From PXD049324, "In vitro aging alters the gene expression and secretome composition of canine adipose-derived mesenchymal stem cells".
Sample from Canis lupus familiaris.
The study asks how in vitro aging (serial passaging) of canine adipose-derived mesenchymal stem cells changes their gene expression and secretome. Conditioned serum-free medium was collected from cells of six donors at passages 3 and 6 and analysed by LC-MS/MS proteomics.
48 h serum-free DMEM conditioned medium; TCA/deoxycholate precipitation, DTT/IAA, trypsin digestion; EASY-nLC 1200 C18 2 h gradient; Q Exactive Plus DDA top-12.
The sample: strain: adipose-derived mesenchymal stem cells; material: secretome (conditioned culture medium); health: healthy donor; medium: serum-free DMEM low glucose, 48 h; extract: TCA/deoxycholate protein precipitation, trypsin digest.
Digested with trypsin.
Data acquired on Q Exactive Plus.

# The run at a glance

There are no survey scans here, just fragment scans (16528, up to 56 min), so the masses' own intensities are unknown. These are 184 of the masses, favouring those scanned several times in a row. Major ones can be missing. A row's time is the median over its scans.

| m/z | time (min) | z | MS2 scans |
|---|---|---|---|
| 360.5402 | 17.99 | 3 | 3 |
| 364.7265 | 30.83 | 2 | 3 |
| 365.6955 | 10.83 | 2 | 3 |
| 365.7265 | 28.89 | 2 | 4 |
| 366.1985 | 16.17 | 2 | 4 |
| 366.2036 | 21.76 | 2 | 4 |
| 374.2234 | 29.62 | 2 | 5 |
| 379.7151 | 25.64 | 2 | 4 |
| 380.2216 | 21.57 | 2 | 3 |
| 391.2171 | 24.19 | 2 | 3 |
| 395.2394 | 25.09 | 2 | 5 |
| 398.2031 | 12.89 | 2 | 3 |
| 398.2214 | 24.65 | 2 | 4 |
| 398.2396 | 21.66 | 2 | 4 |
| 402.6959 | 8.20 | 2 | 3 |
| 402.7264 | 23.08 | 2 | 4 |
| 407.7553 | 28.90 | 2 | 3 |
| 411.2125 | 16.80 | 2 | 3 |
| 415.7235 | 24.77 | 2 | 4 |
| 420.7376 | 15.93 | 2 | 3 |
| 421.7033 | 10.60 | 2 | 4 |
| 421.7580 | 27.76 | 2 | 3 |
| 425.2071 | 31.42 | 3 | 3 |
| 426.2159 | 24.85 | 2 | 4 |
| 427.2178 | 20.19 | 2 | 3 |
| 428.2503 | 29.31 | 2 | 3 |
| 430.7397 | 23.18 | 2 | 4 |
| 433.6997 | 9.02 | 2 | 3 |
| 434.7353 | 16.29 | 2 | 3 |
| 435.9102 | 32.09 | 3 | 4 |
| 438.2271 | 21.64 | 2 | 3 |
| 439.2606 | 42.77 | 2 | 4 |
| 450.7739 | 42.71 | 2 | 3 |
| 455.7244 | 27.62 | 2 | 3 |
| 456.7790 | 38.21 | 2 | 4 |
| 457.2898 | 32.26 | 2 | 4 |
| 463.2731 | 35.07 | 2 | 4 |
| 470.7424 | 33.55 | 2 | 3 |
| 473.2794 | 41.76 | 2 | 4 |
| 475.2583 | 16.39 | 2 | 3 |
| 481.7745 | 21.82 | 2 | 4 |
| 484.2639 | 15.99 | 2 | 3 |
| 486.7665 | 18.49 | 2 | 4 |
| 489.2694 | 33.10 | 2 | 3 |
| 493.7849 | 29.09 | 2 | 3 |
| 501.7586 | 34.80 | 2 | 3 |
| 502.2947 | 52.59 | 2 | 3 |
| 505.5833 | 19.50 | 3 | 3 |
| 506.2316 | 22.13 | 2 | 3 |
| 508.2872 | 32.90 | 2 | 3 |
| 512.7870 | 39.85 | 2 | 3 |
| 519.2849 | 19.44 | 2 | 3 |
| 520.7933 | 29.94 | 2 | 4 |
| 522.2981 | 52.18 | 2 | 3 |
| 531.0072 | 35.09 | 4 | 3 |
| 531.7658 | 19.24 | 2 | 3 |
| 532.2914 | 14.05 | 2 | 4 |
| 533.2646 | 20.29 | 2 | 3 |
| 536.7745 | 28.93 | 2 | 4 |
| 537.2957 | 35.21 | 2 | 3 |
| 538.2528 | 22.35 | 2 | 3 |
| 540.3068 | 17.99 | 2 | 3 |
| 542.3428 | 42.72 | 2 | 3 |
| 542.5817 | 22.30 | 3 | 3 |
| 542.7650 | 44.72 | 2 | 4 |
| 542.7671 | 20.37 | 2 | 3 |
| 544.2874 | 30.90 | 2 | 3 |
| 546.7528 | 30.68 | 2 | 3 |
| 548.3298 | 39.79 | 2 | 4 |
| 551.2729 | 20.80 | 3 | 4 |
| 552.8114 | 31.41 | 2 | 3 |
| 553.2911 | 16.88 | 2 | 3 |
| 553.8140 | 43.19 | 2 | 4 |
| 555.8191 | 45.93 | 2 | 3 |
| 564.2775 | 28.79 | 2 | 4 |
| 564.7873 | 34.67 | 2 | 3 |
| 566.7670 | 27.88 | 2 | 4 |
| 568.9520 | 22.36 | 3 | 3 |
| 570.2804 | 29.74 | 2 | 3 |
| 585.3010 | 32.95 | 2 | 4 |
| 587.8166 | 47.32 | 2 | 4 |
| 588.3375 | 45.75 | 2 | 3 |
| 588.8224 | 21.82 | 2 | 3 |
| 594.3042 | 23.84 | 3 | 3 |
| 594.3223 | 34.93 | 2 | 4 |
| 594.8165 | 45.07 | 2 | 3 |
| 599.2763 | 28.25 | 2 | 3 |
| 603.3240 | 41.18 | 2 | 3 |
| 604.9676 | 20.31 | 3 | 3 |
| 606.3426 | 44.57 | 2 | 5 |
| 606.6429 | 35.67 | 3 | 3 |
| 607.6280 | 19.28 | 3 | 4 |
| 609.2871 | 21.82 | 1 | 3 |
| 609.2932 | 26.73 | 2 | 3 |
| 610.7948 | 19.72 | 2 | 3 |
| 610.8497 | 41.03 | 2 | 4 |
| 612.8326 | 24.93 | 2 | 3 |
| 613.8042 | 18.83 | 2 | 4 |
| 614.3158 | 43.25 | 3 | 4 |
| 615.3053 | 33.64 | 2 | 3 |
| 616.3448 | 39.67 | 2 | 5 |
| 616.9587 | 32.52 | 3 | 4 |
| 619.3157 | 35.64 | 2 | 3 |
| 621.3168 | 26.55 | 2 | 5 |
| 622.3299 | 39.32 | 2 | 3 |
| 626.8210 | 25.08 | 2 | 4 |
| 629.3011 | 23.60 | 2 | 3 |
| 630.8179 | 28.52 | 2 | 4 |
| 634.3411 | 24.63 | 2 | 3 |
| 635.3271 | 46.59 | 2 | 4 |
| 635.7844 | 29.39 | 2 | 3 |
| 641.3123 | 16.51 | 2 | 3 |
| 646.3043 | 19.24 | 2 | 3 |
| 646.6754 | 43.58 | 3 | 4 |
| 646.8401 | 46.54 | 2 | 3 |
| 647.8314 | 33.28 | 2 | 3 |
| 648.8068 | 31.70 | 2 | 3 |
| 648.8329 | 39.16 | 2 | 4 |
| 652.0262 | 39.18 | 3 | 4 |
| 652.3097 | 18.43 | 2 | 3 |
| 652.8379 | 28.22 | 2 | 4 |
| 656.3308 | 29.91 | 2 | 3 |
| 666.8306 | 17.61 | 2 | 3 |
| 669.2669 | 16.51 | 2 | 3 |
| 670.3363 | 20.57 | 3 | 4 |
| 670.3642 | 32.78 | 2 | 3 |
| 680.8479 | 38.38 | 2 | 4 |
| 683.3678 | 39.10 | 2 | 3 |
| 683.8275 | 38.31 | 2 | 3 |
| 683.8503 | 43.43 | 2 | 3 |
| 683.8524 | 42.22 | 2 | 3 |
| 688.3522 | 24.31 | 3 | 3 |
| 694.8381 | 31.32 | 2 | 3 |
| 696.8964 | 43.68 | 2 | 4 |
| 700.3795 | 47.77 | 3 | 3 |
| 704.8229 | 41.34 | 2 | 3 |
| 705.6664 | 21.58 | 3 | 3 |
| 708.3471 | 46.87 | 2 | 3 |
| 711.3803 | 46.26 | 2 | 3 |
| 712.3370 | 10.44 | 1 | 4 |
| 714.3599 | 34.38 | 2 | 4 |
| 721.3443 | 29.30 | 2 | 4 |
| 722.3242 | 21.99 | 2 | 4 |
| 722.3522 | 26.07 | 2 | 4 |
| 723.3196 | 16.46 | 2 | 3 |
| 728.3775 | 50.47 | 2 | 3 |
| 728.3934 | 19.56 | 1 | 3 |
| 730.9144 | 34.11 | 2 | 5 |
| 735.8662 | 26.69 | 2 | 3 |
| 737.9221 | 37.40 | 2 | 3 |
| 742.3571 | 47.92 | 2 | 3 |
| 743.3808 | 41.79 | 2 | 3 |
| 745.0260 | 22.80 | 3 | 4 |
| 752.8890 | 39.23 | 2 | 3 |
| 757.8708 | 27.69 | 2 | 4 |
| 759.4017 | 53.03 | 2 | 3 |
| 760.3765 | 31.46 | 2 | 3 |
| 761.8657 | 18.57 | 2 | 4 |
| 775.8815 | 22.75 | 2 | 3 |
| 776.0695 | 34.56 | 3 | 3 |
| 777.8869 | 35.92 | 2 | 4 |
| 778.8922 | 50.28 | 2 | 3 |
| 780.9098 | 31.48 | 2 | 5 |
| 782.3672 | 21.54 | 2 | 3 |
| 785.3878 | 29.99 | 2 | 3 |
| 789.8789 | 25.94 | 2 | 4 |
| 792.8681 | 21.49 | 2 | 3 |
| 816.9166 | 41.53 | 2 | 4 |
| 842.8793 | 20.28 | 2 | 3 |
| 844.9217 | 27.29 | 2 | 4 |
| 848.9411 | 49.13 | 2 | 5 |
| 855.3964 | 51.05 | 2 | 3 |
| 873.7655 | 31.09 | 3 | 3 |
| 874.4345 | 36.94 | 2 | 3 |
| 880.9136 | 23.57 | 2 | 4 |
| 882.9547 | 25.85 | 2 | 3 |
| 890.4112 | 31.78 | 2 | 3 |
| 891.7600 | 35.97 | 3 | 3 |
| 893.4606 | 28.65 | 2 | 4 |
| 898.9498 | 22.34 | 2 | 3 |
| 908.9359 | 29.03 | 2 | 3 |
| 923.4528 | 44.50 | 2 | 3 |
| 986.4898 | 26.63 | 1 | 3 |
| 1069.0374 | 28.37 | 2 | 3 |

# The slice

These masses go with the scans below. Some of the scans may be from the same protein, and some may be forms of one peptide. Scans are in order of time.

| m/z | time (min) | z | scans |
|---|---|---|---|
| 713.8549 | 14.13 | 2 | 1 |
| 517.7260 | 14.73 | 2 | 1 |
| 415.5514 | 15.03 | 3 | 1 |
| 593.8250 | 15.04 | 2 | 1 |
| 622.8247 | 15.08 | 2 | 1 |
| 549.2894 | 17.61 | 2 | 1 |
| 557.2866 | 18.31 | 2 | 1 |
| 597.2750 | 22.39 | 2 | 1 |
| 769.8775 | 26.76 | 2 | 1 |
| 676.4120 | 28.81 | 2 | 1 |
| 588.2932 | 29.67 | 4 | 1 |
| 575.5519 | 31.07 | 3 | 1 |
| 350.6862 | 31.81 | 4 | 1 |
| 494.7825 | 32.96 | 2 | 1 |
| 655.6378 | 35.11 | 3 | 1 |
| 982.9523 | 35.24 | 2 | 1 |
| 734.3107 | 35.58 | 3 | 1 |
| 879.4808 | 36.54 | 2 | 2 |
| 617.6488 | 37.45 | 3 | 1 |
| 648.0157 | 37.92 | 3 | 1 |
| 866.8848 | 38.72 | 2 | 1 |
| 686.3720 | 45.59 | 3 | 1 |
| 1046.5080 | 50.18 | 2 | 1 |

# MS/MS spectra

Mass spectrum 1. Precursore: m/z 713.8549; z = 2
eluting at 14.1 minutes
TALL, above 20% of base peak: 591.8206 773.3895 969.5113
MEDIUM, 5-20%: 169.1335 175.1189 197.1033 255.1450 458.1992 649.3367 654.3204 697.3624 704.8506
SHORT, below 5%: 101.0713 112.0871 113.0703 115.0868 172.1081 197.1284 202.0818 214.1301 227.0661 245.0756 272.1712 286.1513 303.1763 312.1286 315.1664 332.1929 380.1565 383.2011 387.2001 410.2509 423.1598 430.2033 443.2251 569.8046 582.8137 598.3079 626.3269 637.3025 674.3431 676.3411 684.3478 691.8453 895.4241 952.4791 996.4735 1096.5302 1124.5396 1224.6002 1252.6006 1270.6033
Proposed sequence: EDGRPVPGSTQQR
Reliability: 99%
Peak identities: y(11) 2+ (591.8206); y(9) (969.5113); y(7) (773.3895); prec-H2O 2+ (704.8506); y(1) (175.1189); b(4) (458.1992); y(12) 2+ (649.3367); b(6) (654.3204); int PV-CO (169.1335); int GR (214.1301); R-NH3 immonium (112.0871); Q immonium (101.0713); y(7) 2+ (387.2001); y(2)-NH3 (286.1513); a(6) (626.3269); b(12) (1252.6006); b(11) (1124.5396); b(2)-H2O (227.0661); int PV (197.1284); y(9)-NH3 (952.4791); a(4) (430.2033); b(10) (996.4735); y(6) (676.3411); int GRPV (410.2509); b(6)-NH3 (637.3025); y(11)-H2O 2+ (582.8137); a(12) (1224.6002); y(2) (303.1763); b(2) (245.0756); b(9) (895.4241)

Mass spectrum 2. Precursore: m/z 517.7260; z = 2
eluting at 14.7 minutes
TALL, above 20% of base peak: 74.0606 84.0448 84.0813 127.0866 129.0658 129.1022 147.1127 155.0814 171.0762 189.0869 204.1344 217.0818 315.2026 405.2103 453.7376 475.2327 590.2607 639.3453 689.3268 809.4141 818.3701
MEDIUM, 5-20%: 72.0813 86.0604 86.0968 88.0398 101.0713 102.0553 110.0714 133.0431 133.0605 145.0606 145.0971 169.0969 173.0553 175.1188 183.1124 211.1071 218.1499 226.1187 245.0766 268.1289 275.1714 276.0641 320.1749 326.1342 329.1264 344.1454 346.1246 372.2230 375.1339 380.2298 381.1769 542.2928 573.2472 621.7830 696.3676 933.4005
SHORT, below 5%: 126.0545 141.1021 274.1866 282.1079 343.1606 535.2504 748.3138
Proposed sequence: TDEVDC[Carbamidomethyl]PAK
Reliability: 99%
Peak identities: b(2) (217.0818); y(3) (315.2026); a(2) (189.0869); a(1) (74.0606); y(1)-H2O (129.1022); y(4) (475.2327); y(1) (147.1127); y(5) (590.2607); y(7) (818.3701); y(6) (689.3268); K-NH3 immonium (84.0813); E-H2O immonium (84.0448); b(3) (346.1246); int DE (245.0766); E immonium (102.0553); y(2) (218.1499); y(8) (933.4005); V immonium (72.0813); int PA (169.0969); int DC[Carbamidomethyl] (276.0641); C(cam) immonium (133.0431); int C[Carbamidomethyl]PA (329.1264); int VDC[Carbamidomethyl] (375.1339); int DEV-H2O (326.1342); D immonium (88.0398); int DEV (344.1454); int PA-CO (141.1021)

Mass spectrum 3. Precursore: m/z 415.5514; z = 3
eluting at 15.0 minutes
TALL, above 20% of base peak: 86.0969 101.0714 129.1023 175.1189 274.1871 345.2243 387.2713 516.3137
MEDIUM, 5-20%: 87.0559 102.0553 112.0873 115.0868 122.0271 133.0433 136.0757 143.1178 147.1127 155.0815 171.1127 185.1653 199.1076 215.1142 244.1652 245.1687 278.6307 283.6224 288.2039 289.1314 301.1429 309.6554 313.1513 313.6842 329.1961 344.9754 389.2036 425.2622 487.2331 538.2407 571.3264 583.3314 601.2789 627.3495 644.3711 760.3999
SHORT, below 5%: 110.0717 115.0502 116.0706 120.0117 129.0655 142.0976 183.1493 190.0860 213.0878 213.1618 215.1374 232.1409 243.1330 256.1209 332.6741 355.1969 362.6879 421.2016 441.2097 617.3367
Proposed sequence: C[Carbamidomethyl]KPTNQEIVR
Reliability: 99%
Peak identities: y(1) (175.1189); y(3) (387.2713); y(2) (274.1871); L/I immonium (86.0969); y(4) (516.3137); Q immonium (101.0714); E immonium (102.0553); y(5)-NH3 (627.3495); int PT-CO (171.1127); a(1) (133.0433); y(5) (644.3711); b(2) (289.1314); int IV-CO (185.1653); N immonium (87.0559); y(5)-H2O 2+ (313.6842); R-NH3 immonium (112.0873); int PT (199.1076); b(5) 2+ (301.1429); b(4) (487.2331); b(5) (601.2789); int PTN (313.1513); int EI-CO (215.1374); int PTNQ (441.2097); int EI (243.1330); int IV (213.1618)

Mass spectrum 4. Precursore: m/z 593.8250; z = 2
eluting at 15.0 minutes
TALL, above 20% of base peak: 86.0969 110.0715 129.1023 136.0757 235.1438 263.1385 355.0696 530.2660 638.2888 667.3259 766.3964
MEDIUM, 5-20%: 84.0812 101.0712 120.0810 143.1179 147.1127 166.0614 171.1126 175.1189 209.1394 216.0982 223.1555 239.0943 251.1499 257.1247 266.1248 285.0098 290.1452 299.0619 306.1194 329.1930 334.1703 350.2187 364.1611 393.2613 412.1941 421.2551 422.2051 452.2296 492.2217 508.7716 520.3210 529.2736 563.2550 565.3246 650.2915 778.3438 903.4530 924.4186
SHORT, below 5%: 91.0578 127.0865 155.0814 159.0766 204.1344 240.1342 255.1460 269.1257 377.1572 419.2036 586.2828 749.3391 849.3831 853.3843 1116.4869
Proposed sequence: AVLHVHGGSGPR
Reliability: 99%
Peak identities: H immonium (110.0715); y(7) (667.3259); y(8) (766.3964); L/I immonium (86.0969); y(6) (530.2660); b(4) (421.2551); y(9) 2+ (452.2296); y(1) (175.1189); b(2) (171.1126); y(9) (903.4530); a(2) (143.1179); y(3) (329.1930); a(4) (393.2613); y(7) 2+ (334.1703); int VLH (350.2187); y(10) 2+ (508.7716); b(5) (520.3210); y(6)-NH3 2+ (257.1247); y(2)-NH3 (255.1460)

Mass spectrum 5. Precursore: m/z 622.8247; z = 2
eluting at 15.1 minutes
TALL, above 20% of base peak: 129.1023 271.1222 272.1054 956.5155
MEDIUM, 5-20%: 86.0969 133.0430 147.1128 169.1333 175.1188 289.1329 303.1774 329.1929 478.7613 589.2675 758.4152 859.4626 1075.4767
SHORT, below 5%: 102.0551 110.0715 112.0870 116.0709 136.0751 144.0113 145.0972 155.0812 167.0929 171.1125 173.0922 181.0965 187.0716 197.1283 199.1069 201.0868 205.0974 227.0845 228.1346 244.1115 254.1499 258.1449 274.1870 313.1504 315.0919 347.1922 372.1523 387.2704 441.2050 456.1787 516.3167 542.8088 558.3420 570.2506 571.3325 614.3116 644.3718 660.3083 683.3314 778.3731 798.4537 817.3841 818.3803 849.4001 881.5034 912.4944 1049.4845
Same neutral mass as scan 3, in a different charge state and at about the same time. The peaks in common include scan 3's b(2), y(1), y(2), y(3), y(4) and y(5).
Proposed sequence: C[Carbamidomethyl]KPTNQEIVR
Reliability: 99%
Peak identities: y(8) (956.5155); b(2)-H2O (271.1222); b(2)-NH3 (272.1054); y(1) (175.1188); a(1) (133.0430); b(2) (289.1329); L/I immonium (86.0969); y(7) (859.4626); y(8) 2+ (478.7613); y(6) (758.4152); int PTNQE (570.2506); y(3) (387.2704); int PT-CO (171.1125); int PT-H2O (181.0965); E immonium (102.0551); y(5) (644.3718); y(4) (516.3167); y(9) 2+ (542.8088); int PTN (313.1504); int PT (199.1069); y(2) (274.1870); int PTNQEI (683.3314); R-NH3 immonium (112.0870); prec-NH3 2+ (614.3116); int NQE (372.1523)

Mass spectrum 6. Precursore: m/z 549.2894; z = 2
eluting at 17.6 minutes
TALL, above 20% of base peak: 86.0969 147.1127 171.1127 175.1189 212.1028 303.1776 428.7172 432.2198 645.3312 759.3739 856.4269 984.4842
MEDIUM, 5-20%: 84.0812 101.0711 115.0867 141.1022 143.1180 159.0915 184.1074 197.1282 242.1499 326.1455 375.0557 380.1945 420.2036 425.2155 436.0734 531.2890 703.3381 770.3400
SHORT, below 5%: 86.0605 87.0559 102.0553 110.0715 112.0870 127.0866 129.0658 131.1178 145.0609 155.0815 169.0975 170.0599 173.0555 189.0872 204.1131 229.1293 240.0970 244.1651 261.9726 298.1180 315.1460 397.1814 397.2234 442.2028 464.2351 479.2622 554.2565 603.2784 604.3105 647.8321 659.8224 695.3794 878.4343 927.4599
Proposed sequence: IGAPNNVEQR
Reliability: 99%
Peak identities: L/I immonium (86.0969); b(2) (171.1127); y(7) 2+ (428.7172); y(7) (856.4269); y(6) (759.3739); y(9) (984.4842); y(2) (303.1776); y(5) (645.3312); y(1) (175.1189); y(3) (432.2198); int PN (212.1028); y(4) (531.2890); y(7)-NH3 2+ (420.2036); int PNN (326.1455); b(3) (242.1499); a(2) (143.1180); y(6) 2+ (380.1945); int PNNV (425.2155); int AP-CO (141.1022); Q immonium (101.0711); int PN-CO (184.1074); R-NH3 immonium (112.0870); y(8) (927.4599); N immonium (87.0559); E immonium (102.0553); int GA (129.0658); y(8) 2+ (464.2351); int AP (169.0975); int APNN (397.1814); int PNNVE (554.2565)

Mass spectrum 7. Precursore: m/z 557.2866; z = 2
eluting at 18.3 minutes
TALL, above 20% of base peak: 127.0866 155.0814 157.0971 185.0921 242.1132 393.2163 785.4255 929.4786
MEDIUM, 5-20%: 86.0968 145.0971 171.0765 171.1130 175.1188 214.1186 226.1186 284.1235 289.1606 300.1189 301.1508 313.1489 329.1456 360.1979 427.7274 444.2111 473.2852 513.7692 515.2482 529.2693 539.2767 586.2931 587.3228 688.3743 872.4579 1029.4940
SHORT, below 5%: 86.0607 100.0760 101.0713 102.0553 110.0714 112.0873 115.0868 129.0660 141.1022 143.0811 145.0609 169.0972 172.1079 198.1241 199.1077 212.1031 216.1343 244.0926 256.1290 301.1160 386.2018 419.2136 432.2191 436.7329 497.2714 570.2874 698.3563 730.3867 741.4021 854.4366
Proposed sequence: SPGSPTNLANR
Reliability: 99%
Peak identities: y(7) (785.4255); a(2) (157.0971); y(9) (929.4786); b(3) (242.1132); int PG (155.0814); b(2) (185.0921); int PG-CO (127.0866); y(7) 2+ (393.2163); y(1) (175.1188); b(4) (329.1456); y(8) (872.4579); y(6) (688.3743); y(5) (587.3228); y(8)-H2O 2+ (427.7274); y(3) (360.1979); L/I immonium (86.0968); a(4) (301.1508); y(10) 2+ (513.7692); y(4) (473.2852); a(3) (214.1186); int PT-CO (171.1130); int PTN (313.1489); y(2) (289.1606); int GS (145.0609); y(8) 2+ (436.7329); int PT (199.1077); R-NH3 immonium (112.0873); int PTNLA (497.2714)

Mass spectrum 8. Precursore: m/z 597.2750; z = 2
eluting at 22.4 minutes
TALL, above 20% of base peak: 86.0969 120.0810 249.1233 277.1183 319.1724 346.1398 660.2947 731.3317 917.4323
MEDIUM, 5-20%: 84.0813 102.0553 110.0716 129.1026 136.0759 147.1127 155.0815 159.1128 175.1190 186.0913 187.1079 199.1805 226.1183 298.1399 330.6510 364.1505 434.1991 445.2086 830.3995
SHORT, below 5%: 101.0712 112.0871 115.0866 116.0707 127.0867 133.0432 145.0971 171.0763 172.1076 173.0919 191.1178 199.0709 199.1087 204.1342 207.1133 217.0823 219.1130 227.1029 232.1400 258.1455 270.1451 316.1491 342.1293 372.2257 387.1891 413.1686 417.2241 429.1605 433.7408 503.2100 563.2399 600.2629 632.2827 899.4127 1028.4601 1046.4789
Proposed sequence: FESVAPEDSGR
Reliability: 99%
Peak identities: F immonium (120.0810); y(6) (660.2947); a(2) (249.1233); b(2) (277.1183); y(7) (731.3317); y(3) (319.1724); y(9) (917.4323); b(3)-H2O (346.1398); b(3) (364.1505); y(1) (175.1190); y(6) 2+ (330.6510); int SV (187.1079); int SV-CO (159.1128); y(8) (830.3995); E immonium (102.0553); y(4) (434.1991); int APE (298.1399); b(4)-H2O (445.2086); int PED (342.1293); y(5) (563.2399); R-NH3 immonium (112.0871); int ES-H2O (199.0709); int SVA (258.1455); int PE (227.1029); int ES (217.0823); int ESV (316.1491); y(10) (1046.4789); int PE-CO (199.1087); y(2) (232.1400); int ESVA (387.1891); int PEDS (429.1605); int APED (413.1686); y(10)-H2O (1028.4601)

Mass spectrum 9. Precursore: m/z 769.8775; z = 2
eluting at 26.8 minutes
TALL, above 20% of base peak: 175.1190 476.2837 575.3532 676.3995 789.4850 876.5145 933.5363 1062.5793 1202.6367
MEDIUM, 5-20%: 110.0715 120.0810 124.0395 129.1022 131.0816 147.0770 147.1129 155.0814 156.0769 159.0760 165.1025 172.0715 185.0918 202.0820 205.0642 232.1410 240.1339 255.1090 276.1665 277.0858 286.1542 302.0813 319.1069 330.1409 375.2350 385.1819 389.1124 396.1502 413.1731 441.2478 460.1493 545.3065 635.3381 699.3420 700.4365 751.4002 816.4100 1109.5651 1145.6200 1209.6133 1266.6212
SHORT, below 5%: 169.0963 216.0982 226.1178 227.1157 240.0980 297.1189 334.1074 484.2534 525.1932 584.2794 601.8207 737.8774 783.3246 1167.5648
Proposed sequence: ASNGM[Oxidation]EGSITVTVTR
Reliability: 99%
Peak identities: y(9) (933.5363); y(10) (1062.5793); y(6) (676.3995); y(4) (476.2837); y(1) (175.1190); y(8) (876.5145); y(7) (789.4850); y(12)-CH4SO (1202.6367); y(5) (575.3532); y(2) (276.1665); b(4) (330.1409); y(3) (375.2350); y(11)-CH4SO (1145.6200); b(2) (159.0760); int GM[Oxidation] (205.0642); b(3)-H2O (255.1090); a(2) (131.0816); int M[Oxidation]E (277.0858); int SN (202.0820); y(11) (1209.6133); int NG (172.0715); b(5)-NH3 (460.1493); int NGM[Oxidation] (319.1069); prec-CH4SO 2+ (737.8774); int GM[Oxidation]E (334.1074)

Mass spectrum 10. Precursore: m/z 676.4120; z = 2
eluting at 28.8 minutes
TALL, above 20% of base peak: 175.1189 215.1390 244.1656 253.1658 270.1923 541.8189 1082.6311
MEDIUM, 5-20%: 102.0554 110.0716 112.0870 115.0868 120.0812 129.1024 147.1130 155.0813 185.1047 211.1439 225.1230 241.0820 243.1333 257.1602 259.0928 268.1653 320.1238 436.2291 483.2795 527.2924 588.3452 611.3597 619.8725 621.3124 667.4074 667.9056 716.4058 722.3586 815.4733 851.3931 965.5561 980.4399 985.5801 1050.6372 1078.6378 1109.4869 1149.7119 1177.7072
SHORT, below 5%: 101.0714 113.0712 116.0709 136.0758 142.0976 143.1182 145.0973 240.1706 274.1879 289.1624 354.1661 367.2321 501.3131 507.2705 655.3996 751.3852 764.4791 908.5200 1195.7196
Proposed sequence: LRPGIVQSGGIVR
Reliability: 99%
Peak identities: y(11) (1082.6311); b(2)-NH3 (253.1658); y(1) (175.1189); b(2) (270.1923); y(11) 2+ (541.8189); b(10) (965.5561); y(8) (815.4733); b(11) (1078.6378); y(7) (716.4058); a(12) (1149.7119); y(12)-NH3 2+ (611.3597); int PG (155.0813); int PGI (268.1653); y(2)-NH3 (257.1602); b(12) (1177.7072); a(11) (1050.6372); prec-NH3 2+ (667.9056); y(12) 2+ (619.8725); y(6) (588.3452); R-NH3 immonium (112.0870); prec-H2O 2+ (667.4074); y(10) (985.5801); b(10) 2+ (483.2795); Q immonium (101.0714); y(5) (501.3131); int PGIV (367.2321); b(7) (764.4791); y(2) (274.1879)

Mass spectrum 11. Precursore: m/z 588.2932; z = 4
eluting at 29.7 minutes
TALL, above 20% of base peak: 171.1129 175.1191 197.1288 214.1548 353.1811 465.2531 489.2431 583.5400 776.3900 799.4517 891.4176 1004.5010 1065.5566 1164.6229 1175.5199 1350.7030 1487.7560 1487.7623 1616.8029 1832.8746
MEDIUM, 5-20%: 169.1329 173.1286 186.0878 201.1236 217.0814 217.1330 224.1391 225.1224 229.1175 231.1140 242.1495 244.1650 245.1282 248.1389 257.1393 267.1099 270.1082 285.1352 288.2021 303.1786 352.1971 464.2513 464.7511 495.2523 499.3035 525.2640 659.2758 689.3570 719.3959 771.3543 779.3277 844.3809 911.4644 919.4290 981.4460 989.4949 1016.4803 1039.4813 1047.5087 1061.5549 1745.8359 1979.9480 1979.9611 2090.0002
Proposed sequence: QIQFSEEHWVHESGRPVQR selected as M+1
Reliability: 99%
Peak identities: y(11) (1350.7030); y(10) (1164.6229); int PV (197.1288); y(1) (175.1191); y(9) (1065.5566); y(15) (1832.8746); y(12) (1487.7623); a(2) (214.1548); y(7) (799.4517); b(3)-NH3 (353.1811); y(8) 2+ isotope (465.2531); y(13) (1616.8029); prec-H2O 4+ (583.5400); y(17)-H2O (2090.0002); y(4) (499.3035); y(8) 2+ (464.7511); y(2) (303.1786); y(16) (1979.9480); b(2)-NH3 (225.1224); b(2)-H2O (224.1391); b(2) (242.1495); b(3)-H2O (352.1971); b(8)-H2O (981.4460); y(14) (1745.8359); int EH (267.1099); int PV-CO (169.1329); b(7)-H2O (844.3809); y(8)-NH3 (911.4644); int SE (217.0814)

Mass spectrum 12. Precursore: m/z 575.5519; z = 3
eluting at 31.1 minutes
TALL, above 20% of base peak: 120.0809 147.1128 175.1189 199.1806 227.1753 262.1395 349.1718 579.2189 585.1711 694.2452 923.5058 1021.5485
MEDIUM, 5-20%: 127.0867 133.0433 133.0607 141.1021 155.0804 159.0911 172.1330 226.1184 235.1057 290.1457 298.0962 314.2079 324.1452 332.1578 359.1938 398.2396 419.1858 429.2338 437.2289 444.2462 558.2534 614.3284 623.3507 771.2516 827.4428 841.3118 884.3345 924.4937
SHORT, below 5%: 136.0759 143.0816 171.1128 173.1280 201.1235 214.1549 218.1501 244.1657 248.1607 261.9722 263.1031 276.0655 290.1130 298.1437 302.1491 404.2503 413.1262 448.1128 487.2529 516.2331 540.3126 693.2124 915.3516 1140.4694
Proposed sequence: LWHC[Carbamidomethyl]DGDFDC[Carbamidomethyl]EDR
Reliability: 99%
Peak identities: F immonium (120.0809); y(4) (579.2189); y(1) (175.1189); y(5) (694.2452); y(2) (290.1457); b(7) (884.3345); b(3) (437.2289); y(3) (419.1858); C(cam) immonium (133.0433); y(6) (841.3118); W immonium (159.0911); int C[Carbamidomethyl]DGD (448.1128); int HC[Carbamidomethyl]D (413.1262); y(4) 2+ (290.1130)

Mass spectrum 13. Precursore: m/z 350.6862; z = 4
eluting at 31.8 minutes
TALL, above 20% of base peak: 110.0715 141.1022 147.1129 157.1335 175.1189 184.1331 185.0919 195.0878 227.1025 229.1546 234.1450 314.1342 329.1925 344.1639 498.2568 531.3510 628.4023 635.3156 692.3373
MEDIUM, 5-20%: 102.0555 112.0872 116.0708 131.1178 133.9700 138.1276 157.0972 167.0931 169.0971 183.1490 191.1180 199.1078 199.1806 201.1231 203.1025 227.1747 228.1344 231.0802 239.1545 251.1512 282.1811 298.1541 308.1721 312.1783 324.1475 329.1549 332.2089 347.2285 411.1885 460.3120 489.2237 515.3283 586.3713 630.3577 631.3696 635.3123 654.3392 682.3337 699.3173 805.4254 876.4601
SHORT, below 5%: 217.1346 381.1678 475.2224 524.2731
Proposed sequence: SPEPLALGHWHR
Reliability: 99%
Peak identities: y(1) (175.1189); y(5) (692.3373); y(3) (498.2568); H immonium (110.0715); y(4) (635.3156); b(2) (185.0919); b(3) (314.1342); y(2) (312.1783); int PLA (282.1811); y(6) (805.4254); a(2) (157.0972); y(7) (876.4601); b(4) (411.1885); E immonium (102.0555); R-NH3 immonium (112.0872); int LGH (308.1721); int GHW (381.1678); b(5) (524.2731)

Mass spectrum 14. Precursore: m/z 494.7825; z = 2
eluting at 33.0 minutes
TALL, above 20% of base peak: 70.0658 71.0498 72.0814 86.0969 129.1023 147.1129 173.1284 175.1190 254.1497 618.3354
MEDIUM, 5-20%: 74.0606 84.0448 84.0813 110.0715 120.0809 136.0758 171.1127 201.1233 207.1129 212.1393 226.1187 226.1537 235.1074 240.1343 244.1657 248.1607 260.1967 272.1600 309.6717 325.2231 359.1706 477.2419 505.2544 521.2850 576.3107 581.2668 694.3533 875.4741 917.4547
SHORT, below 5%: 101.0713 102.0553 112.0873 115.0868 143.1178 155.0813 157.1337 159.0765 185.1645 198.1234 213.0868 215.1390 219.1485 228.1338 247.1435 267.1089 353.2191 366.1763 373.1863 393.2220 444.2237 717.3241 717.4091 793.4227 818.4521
Proposed sequence: LGTVPQFAR
Reliability: 99%
Peak identities: L/I immonium (86.0969); y(5) (618.3354); V immonium (72.0814); P immonium (70.0658); b(3)-H2O (254.1497); int TV-CO (173.1284); y(1) (175.1190); b(3) (272.1600); y(5) 2+ (309.6717); b(2) (171.1127); T immonium (74.0606); F immonium (120.0809); int PQ (226.1187); y(8) (875.4741); int TV (201.1233); Q-NH3 immonium (84.0448); a(3) (244.1657); y(4) (521.2850); a(2) (143.1178); y(3) (393.2220); int PQF (373.1863); y(7) (818.4521); int GT (159.0765); y(6) (717.4091); Q immonium (101.0713); R-NH3 immonium (112.0873); int PQFA (444.2237); b(4)-H2O (353.2191); int PQ-CO (198.1234)
Another precursor seems to contribute: SQIHDIVLVGGSTR/3 at m/z 494.61, with y(5) (477.2419); y(6) (576.3107); b(5) (581.2668); b(6) (694.3533); b(7) (793.4227)

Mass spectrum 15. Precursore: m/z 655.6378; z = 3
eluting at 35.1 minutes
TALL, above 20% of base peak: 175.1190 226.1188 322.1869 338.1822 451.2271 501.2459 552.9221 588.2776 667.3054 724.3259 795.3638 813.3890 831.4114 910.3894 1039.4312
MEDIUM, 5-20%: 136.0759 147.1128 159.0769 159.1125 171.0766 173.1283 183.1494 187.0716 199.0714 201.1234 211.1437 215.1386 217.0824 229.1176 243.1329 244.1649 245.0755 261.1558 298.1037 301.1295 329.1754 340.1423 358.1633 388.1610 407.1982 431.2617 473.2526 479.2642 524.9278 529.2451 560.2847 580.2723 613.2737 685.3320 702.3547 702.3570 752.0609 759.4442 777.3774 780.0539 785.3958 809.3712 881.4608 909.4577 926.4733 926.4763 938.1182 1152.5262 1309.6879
Proposed sequence: SIHYSPQLEDAGSEEFR
Reliability: 99%
Peak identities: y(6) (724.3259); y(8) (910.3894); b(5) (588.2776); y(7) (795.3638); b(7) (813.3890); b(3) (338.1822); y(2) (322.1869); y(3) 2+ (226.1188); y(1) (175.1190); y(9) (1039.4312); y(5) (667.3054); b(4) (501.2459); y(3) (451.2271); b(7) 2+ (407.1982); b(6) (685.3320); Y immonium (136.0759); y(4) (580.2723); int HYS (388.1610); int LE (243.1329); b(2) (201.1234); int HY (301.1295); int LE-CO (215.1386); y(10) (1152.5262); int DA-CO (159.0769); a(2) (173.1283); int LED (358.1633); a(7) (785.3958); int ED (245.0755); a(4) (473.2526); int SE-H2O (199.0714); b(8) (926.4733); int DA (187.0716); int SE (217.0824); a(5) (560.2847)

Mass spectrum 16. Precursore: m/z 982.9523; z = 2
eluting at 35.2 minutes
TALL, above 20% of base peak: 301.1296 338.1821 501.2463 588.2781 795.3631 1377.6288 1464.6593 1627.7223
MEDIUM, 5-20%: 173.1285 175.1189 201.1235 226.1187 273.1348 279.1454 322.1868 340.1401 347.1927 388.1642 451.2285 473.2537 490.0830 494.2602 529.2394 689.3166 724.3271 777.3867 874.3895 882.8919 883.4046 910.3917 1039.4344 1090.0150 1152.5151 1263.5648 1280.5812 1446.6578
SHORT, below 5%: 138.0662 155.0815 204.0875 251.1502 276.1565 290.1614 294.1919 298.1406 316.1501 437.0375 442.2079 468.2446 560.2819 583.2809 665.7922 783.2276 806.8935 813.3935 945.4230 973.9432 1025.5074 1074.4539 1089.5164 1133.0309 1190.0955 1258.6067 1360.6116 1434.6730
The same neutral mass as scan 15, in a different charge state and at about the same time. Shared peaks include that scan's y(1), y(2), y(3), y(6), y(7), y(8), y(9) and y(10).
Proposed sequence: SIHYSPQLEDAGSEEFR
Reliability: 99%
Peak identities: y(12) (1377.6288); b(3) (338.1821); y(13) (1464.6593); y(14) (1627.7223); y(7) (795.3631); int HY (301.1296); b(4) (501.2463); b(5) (588.2781); int HY-CO (273.1348); y(2) (322.1868); y(1) (175.1189); y(15) 2+ (882.8919); y(8) (910.3917); int HYS (388.1642); y(10) (1152.5151); a(4) (473.2537); y(9) (1039.4344); y(3) (451.2285); int PQ (226.1187); y(6) (724.3271); b(2) (201.1235); y(13)-H2O (1446.6578); a(2) (173.1285); y(11) (1280.5812); y(15)-NH3 2+ (874.3895); y(12) 2+ (689.3166); a(5) (560.2819); int IH (251.1502); prec-H2O 2+ (973.9432); int PQLE (468.2446); y(12)-NH3 (1360.6116); b(7) (813.3935)

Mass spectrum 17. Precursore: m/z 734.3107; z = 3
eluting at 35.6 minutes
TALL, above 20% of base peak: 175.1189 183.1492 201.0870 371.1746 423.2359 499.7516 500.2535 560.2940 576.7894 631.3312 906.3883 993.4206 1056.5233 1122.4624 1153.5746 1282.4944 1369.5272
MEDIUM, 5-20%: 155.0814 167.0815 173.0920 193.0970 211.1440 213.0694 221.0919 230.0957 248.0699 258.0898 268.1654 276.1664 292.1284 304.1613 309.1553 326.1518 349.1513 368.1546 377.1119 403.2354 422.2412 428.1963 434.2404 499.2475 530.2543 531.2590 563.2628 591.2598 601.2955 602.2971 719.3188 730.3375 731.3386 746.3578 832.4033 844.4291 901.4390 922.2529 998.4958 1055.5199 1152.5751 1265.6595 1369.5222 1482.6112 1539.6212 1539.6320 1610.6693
Proposed sequence: C[Carbamidomethyl]PIGYAGLSC[Carbamidomethyl]ESC[Carbamidomethyl]DAHFTR
Reliability: 99%
Peak identities: y(8) (993.4206); b(3) (371.1746); y(5) (631.3312); y(3) (423.2359); y(4) (560.2940); y(11) (1369.5272); y(1) (175.1189); y(10) (1282.4944); y(7) (906.3883); y(9) (1122.4624); int PI-CO (183.1492); y(6) (746.3578); y(2) (276.1664); b(7) (719.3188); b(4) (428.1963); b(2) (258.0898); int PIG (268.1654); int GY (221.0919); a(2) (230.0957); int GYA (292.1284); int SC[Carbamidomethyl] (248.0699); int GY-CO (193.0970); y(13) (1539.6320); y(12) (1482.6112); b(5) (591.2598); b(8) (832.4033); a(5) (563.2628); int PI (211.1440); int GYAG (349.1513); int SC[Carbamidomethyl]E (377.1119); y(14) (1610.6693)

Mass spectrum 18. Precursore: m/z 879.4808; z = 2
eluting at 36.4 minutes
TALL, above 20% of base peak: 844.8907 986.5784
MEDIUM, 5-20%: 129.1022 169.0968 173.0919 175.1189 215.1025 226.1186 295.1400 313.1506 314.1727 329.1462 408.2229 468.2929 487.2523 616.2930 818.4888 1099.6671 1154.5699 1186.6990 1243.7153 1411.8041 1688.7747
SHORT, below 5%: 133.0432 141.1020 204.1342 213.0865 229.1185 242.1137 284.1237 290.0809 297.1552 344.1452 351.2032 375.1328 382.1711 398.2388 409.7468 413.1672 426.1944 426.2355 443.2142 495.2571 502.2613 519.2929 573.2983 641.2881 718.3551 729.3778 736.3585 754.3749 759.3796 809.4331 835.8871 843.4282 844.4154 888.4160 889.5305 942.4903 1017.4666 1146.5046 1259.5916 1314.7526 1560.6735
Proposed sequence: ATSSPAGSIPAPGPVPPVR
Reliability: 99%
Peak identities: y(10) (986.5784); y(4) (468.2929); y(8) (818.4888); y(15) (1411.8041); y(13) (1243.7153); y(11) (1099.6671); int PAG (226.1186); int SPAG (313.1506); y(1) (175.1189); b(2) (173.0919); y(12) (1186.6990); b(4)-H2O (329.1462); int PA (169.0968); b(8)-H2O (641.2881); b(3)-H2O (242.1137); b(9)-H2O (754.3749); y(14) (1314.7526); int PGPV (351.2032); int PAPGPV (519.2929); y(9) (889.5305); int PAGSI (426.2355); b(5)-H2O (426.1944); int PA-CO (141.1020)

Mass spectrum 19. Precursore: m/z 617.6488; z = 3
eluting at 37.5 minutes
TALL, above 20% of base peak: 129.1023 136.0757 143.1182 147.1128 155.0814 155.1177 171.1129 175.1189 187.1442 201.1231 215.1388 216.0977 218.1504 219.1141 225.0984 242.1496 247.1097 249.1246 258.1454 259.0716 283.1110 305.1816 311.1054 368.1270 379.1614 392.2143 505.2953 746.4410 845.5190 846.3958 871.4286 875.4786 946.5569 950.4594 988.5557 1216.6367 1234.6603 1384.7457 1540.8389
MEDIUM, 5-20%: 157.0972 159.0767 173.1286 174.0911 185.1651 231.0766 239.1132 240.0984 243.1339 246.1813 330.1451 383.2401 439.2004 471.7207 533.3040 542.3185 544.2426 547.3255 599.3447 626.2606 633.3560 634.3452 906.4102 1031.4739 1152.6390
Proposed sequence: M[Oxidation]YGVVDSHTVLQISSAK
Reliability: 99%
Peak identities: y(1)-H2O (129.1023); a(2) (283.1110); y(1) (147.1128); Y immonium (136.0757); y(9) (946.5569); y(7) (746.4410); y(4) (392.2143); b(2) (311.1054); y(2)-NH3 (201.1231); b(2)-CH4SO (247.1097); b(3) (368.1270); y(3) (305.1816); y(2) (218.1504); y(5) (505.2953); y(13) (1384.7457); y(15) (1540.8389); y(11)-H2O (1152.6390); y(10)-H2O 2+ (533.3040); b(10)-H2O 2+ (544.2426); y(6) (633.3560)

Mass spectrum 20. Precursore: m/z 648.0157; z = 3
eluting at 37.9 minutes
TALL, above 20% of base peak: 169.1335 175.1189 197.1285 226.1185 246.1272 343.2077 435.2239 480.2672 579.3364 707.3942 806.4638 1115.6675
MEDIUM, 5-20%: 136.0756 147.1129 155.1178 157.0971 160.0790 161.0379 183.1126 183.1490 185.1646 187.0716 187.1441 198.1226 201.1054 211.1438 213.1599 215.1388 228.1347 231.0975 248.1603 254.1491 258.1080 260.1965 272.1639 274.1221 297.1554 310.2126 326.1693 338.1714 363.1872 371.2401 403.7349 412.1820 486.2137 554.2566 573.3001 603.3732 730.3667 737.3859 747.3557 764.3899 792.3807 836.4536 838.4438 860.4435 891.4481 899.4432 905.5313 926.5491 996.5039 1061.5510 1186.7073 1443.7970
Proposed sequence: C[Carbamidomethyl]LPQADAAPLVVQVHPAR
Reliability: 99%
Peak identities: a(2) (246.1272); y(10) (1115.6675); y(7) (806.4638); y(1) (175.1189); y(6) (707.3942); y(3) (343.2077); y(4) (480.2672); y(5) (579.3364); y(8) (905.5313); int PQAD (412.1820); int PQADAA (554.2566); int PQA (297.1554); int PLV (310.2126); int ADA (258.1080); b(2) (274.1221); y(14) (1443.7970); y(11) (1186.7073); y(7) 2+ (403.7349)

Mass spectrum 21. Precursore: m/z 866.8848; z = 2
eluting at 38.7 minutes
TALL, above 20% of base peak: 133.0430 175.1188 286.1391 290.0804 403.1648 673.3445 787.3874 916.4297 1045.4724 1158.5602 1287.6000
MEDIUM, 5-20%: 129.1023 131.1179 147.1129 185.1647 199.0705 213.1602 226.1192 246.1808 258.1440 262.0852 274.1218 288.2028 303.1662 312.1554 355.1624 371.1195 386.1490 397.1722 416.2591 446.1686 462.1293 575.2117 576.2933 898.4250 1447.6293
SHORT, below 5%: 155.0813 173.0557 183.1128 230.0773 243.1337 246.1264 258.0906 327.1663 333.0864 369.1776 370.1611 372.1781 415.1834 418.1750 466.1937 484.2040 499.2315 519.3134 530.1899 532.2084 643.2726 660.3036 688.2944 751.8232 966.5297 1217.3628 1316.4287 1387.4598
Proposed sequence: GDLC[Carbamidomethyl]ELEENPC[Carbamidomethyl]QLR
Reliability: 99%
Peak identities: y(5) (673.3445); y(8) (1045.4724); y(9) (1158.5602); y(6) (787.3874); y(7) (916.4297); y(10) (1287.6000); int C[Carbamidomethyl]E (290.0804); y(1) (175.1188); C(cam) immonium (133.0430); int LC[Carbamidomethyl]E (403.1648); b(3) (286.1391); y(2) (288.2028); b(5) (575.2117); y(11) (1447.6293); int LC[Carbamidomethyl] (274.1218); int C[Carbamidomethyl]E-CO (262.0852); y(3) (416.2591); int PC[Carbamidomethyl]Q (386.1490); b(4) (446.1686); y(7)-H2O (898.4250); y(4) (576.2933); a(3) (258.1440); b(6) (688.2944); int EL (243.1337); int PC[Carbamidomethyl] (258.0906); int LC[Carbamidomethyl]-CO (246.1264); int C[Carbamidomethyl]ELE (532.2084); a(4) (418.1750); b(2) (173.0557); a(6) (660.3036); int ELE (372.1781); int PC[Carbamidomethyl]QL (499.2315)

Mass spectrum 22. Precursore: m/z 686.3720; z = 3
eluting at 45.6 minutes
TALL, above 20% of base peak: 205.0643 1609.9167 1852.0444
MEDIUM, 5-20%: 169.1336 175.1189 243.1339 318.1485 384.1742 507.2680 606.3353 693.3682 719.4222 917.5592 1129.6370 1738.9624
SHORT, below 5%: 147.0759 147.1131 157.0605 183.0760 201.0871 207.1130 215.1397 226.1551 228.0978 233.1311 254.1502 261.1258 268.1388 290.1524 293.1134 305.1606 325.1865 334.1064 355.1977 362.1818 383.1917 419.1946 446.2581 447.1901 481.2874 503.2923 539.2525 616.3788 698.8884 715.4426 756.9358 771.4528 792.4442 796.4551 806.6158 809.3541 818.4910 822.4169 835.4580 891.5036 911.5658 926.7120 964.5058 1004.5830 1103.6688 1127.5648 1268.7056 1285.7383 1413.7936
Proposed sequence: GM[Oxidation]LEPVQRPDVVLVGAGFR selected as M+1
Reliability: 99%
Peak identities: y(15) (1609.9167); b(2) (205.0643); y(17) (1852.0444); y(16) (1738.9624); y(11) (1129.6370); b(3) (318.1485); y(9) (917.5592); y(5) (507.2680); y(1) (175.1189); int PVQRPD (693.3682); y(7) (719.4222); int LE (243.1339); y(6) (606.3353); b(3)-CH4SO (254.1502); int PVQR (481.2874); y(8) (818.4910); int LE-CO (215.1397); y(13) (1413.7936); b(4)-CH4SO (383.1917); y(14) 2+ (756.9358); y(3)-NH3 (362.1818); b(4) (447.1901); int PVQ (325.1865); y(12) (1285.7383); a(4) (419.1946); y(13)-NH3 2+ (698.8884); y(2)-NH3 (305.1606); a(3) (290.1524); y(12)-NH3 (1268.7056); int M[Oxidation]L-CO (233.1311); int M[Oxidation]L (261.1258); y(15)-H2O 2+ (796.4551)

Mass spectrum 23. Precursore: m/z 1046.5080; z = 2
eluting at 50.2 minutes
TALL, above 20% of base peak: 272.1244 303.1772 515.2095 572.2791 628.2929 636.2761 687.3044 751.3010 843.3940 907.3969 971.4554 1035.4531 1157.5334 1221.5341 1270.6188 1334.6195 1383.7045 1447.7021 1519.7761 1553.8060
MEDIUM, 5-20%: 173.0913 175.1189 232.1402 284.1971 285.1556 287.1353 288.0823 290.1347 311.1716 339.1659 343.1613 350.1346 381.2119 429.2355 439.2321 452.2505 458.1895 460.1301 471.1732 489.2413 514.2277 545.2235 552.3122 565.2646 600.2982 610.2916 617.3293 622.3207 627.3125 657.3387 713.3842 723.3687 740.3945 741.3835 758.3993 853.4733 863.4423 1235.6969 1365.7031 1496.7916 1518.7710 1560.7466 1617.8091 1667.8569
Proposed sequence: TSTANGLLLWQGVDM[Oxidation]GEAGR
Reliability: 99%
Peak identities: y(11)-CH4SO (1157.5334); y(11) (1221.5341); y(12)-CH4SO (1270.6188); y(9) (907.3969); y(9)-CH4SO (843.3940); y(13)-CH4SO (1383.7045); y(12) (1334.6195); y(6)-CH4SO (572.2791); y(10) (1035.4531); y(13) (1447.7021); y(10)-CH4SO (971.4554); y(6) (636.2761); y(3) (303.1772); b(6)-NH3 (515.2095); b(3)-H2O (272.1244); b(7)-NH3 (628.2929); y(15)-CH4SO (1553.8060); y(7) (751.3010); y(7)-CH4SO (687.3044); y(5) (489.2413); y(16)-CH4SO (1667.8569); int NGL (285.1556); b(4)-H2O (343.1613); y(1) (175.1189); b(8)-NH3 (741.3835); y(2) (232.1402); b(8)-H2O (740.3945); y(14)-CH4SO (1496.7916); b(7)-H2O (627.3125); int TAN (287.1353); y(15) (1617.8091); b(6)-H2O (514.2277); int TA (173.0913); b(8) (758.3993); b(9)-H2O (853.4733); int GLL (284.1971); b(5)-NH3 (458.1895); b(3) (290.1347)

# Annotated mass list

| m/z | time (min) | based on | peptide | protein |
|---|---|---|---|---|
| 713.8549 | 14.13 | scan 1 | EDGRPVPGSTQQR | HSPG2 |
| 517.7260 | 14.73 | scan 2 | TDEVDC[Carbamidomethyl]PAK | HSPG2 |
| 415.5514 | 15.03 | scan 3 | C[Carbamidomethyl]KPTNQEIVR | HSPG2 |
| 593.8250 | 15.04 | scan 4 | AVLHVHGGSGPR | HSPG2 |
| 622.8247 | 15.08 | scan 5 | C[Carbamidomethyl]KPTNQEIVR | HSPG2 |
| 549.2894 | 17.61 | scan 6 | IGAPNNVEQR | HSPG2 |
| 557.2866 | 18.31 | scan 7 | SPGSPTNLANR | HSPG2 |
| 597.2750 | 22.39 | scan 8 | FESVAPEDSGR | HSPG2 |
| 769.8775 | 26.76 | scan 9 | ASNGM[Oxidation]EGSITVTVTR | HSPG2 |
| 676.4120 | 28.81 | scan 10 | LRPGIVQSGGIVR | HSPG2 |
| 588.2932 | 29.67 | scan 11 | QIQFSEEHWVHESGRPVQR selected as M+1 | HSPG2 |
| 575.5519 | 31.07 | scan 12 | LWHC[Carbamidomethyl]DGDFDC[Carbamidomethyl]EDR | HSPG2 |
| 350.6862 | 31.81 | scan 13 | SPEPLALGHWHR | HSPG2 |
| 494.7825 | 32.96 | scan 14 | LGTVPQFAR | HSPG2 |
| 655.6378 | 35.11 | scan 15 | SIHYSPQLEDAGSEEFR | HSPG2 |
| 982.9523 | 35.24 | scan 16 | SIHYSPQLEDAGSEEFR | HSPG2 |
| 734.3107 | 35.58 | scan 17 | C[Carbamidomethyl]PIGYAGLSC[Carbamidomethyl]ESC[Carbamidomethyl]DAHFTR | HSPG2 |
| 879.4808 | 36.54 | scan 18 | ATSSPAGSIPAPGPVPPVR | HSPG2 |
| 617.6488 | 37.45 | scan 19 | M[Oxidation]YGVVDSHTVLQISSAK | HSPG2 |
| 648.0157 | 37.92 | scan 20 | C[Carbamidomethyl]LPQADAAPLVVQVHPAR | HSPG2 |
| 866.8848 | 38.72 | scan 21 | GDLC[Carbamidomethyl]ELEENPC[Carbamidomethyl]QLR | HSPG2 |
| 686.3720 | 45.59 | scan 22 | GM[Oxidation]LEPVQRPDVVLVGAGFR selected as M+1 | HSPG2 |
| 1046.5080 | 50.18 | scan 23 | TSTANGLLLWQGVDM[Oxidation]GEAGR | HSPG2 |

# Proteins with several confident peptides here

- Scans 1, 2, 3, 4, 5, 6, 7, 8, 9, 10, 11, 12, 13, 14, 15, 16, 17, 18, 19, 20, 21, 22 and 23: 21 peptides of Basement membrane-specific heparan sulfate proteoglycan core protein (HSPG2, A0A8C0M575). These scans cover residues 13-29, 109-117, 263-284, 547-565, 583-601, 655-673, 791-800, 1590-1607, 1635-1647, 1868-1879, 2165-2183, 2248-2262, 3084-3110, 3286-3296, 3463-3475, 3649-3659, 3944-3955, 4077-4090 and 4172-4191 of its 4392 residues.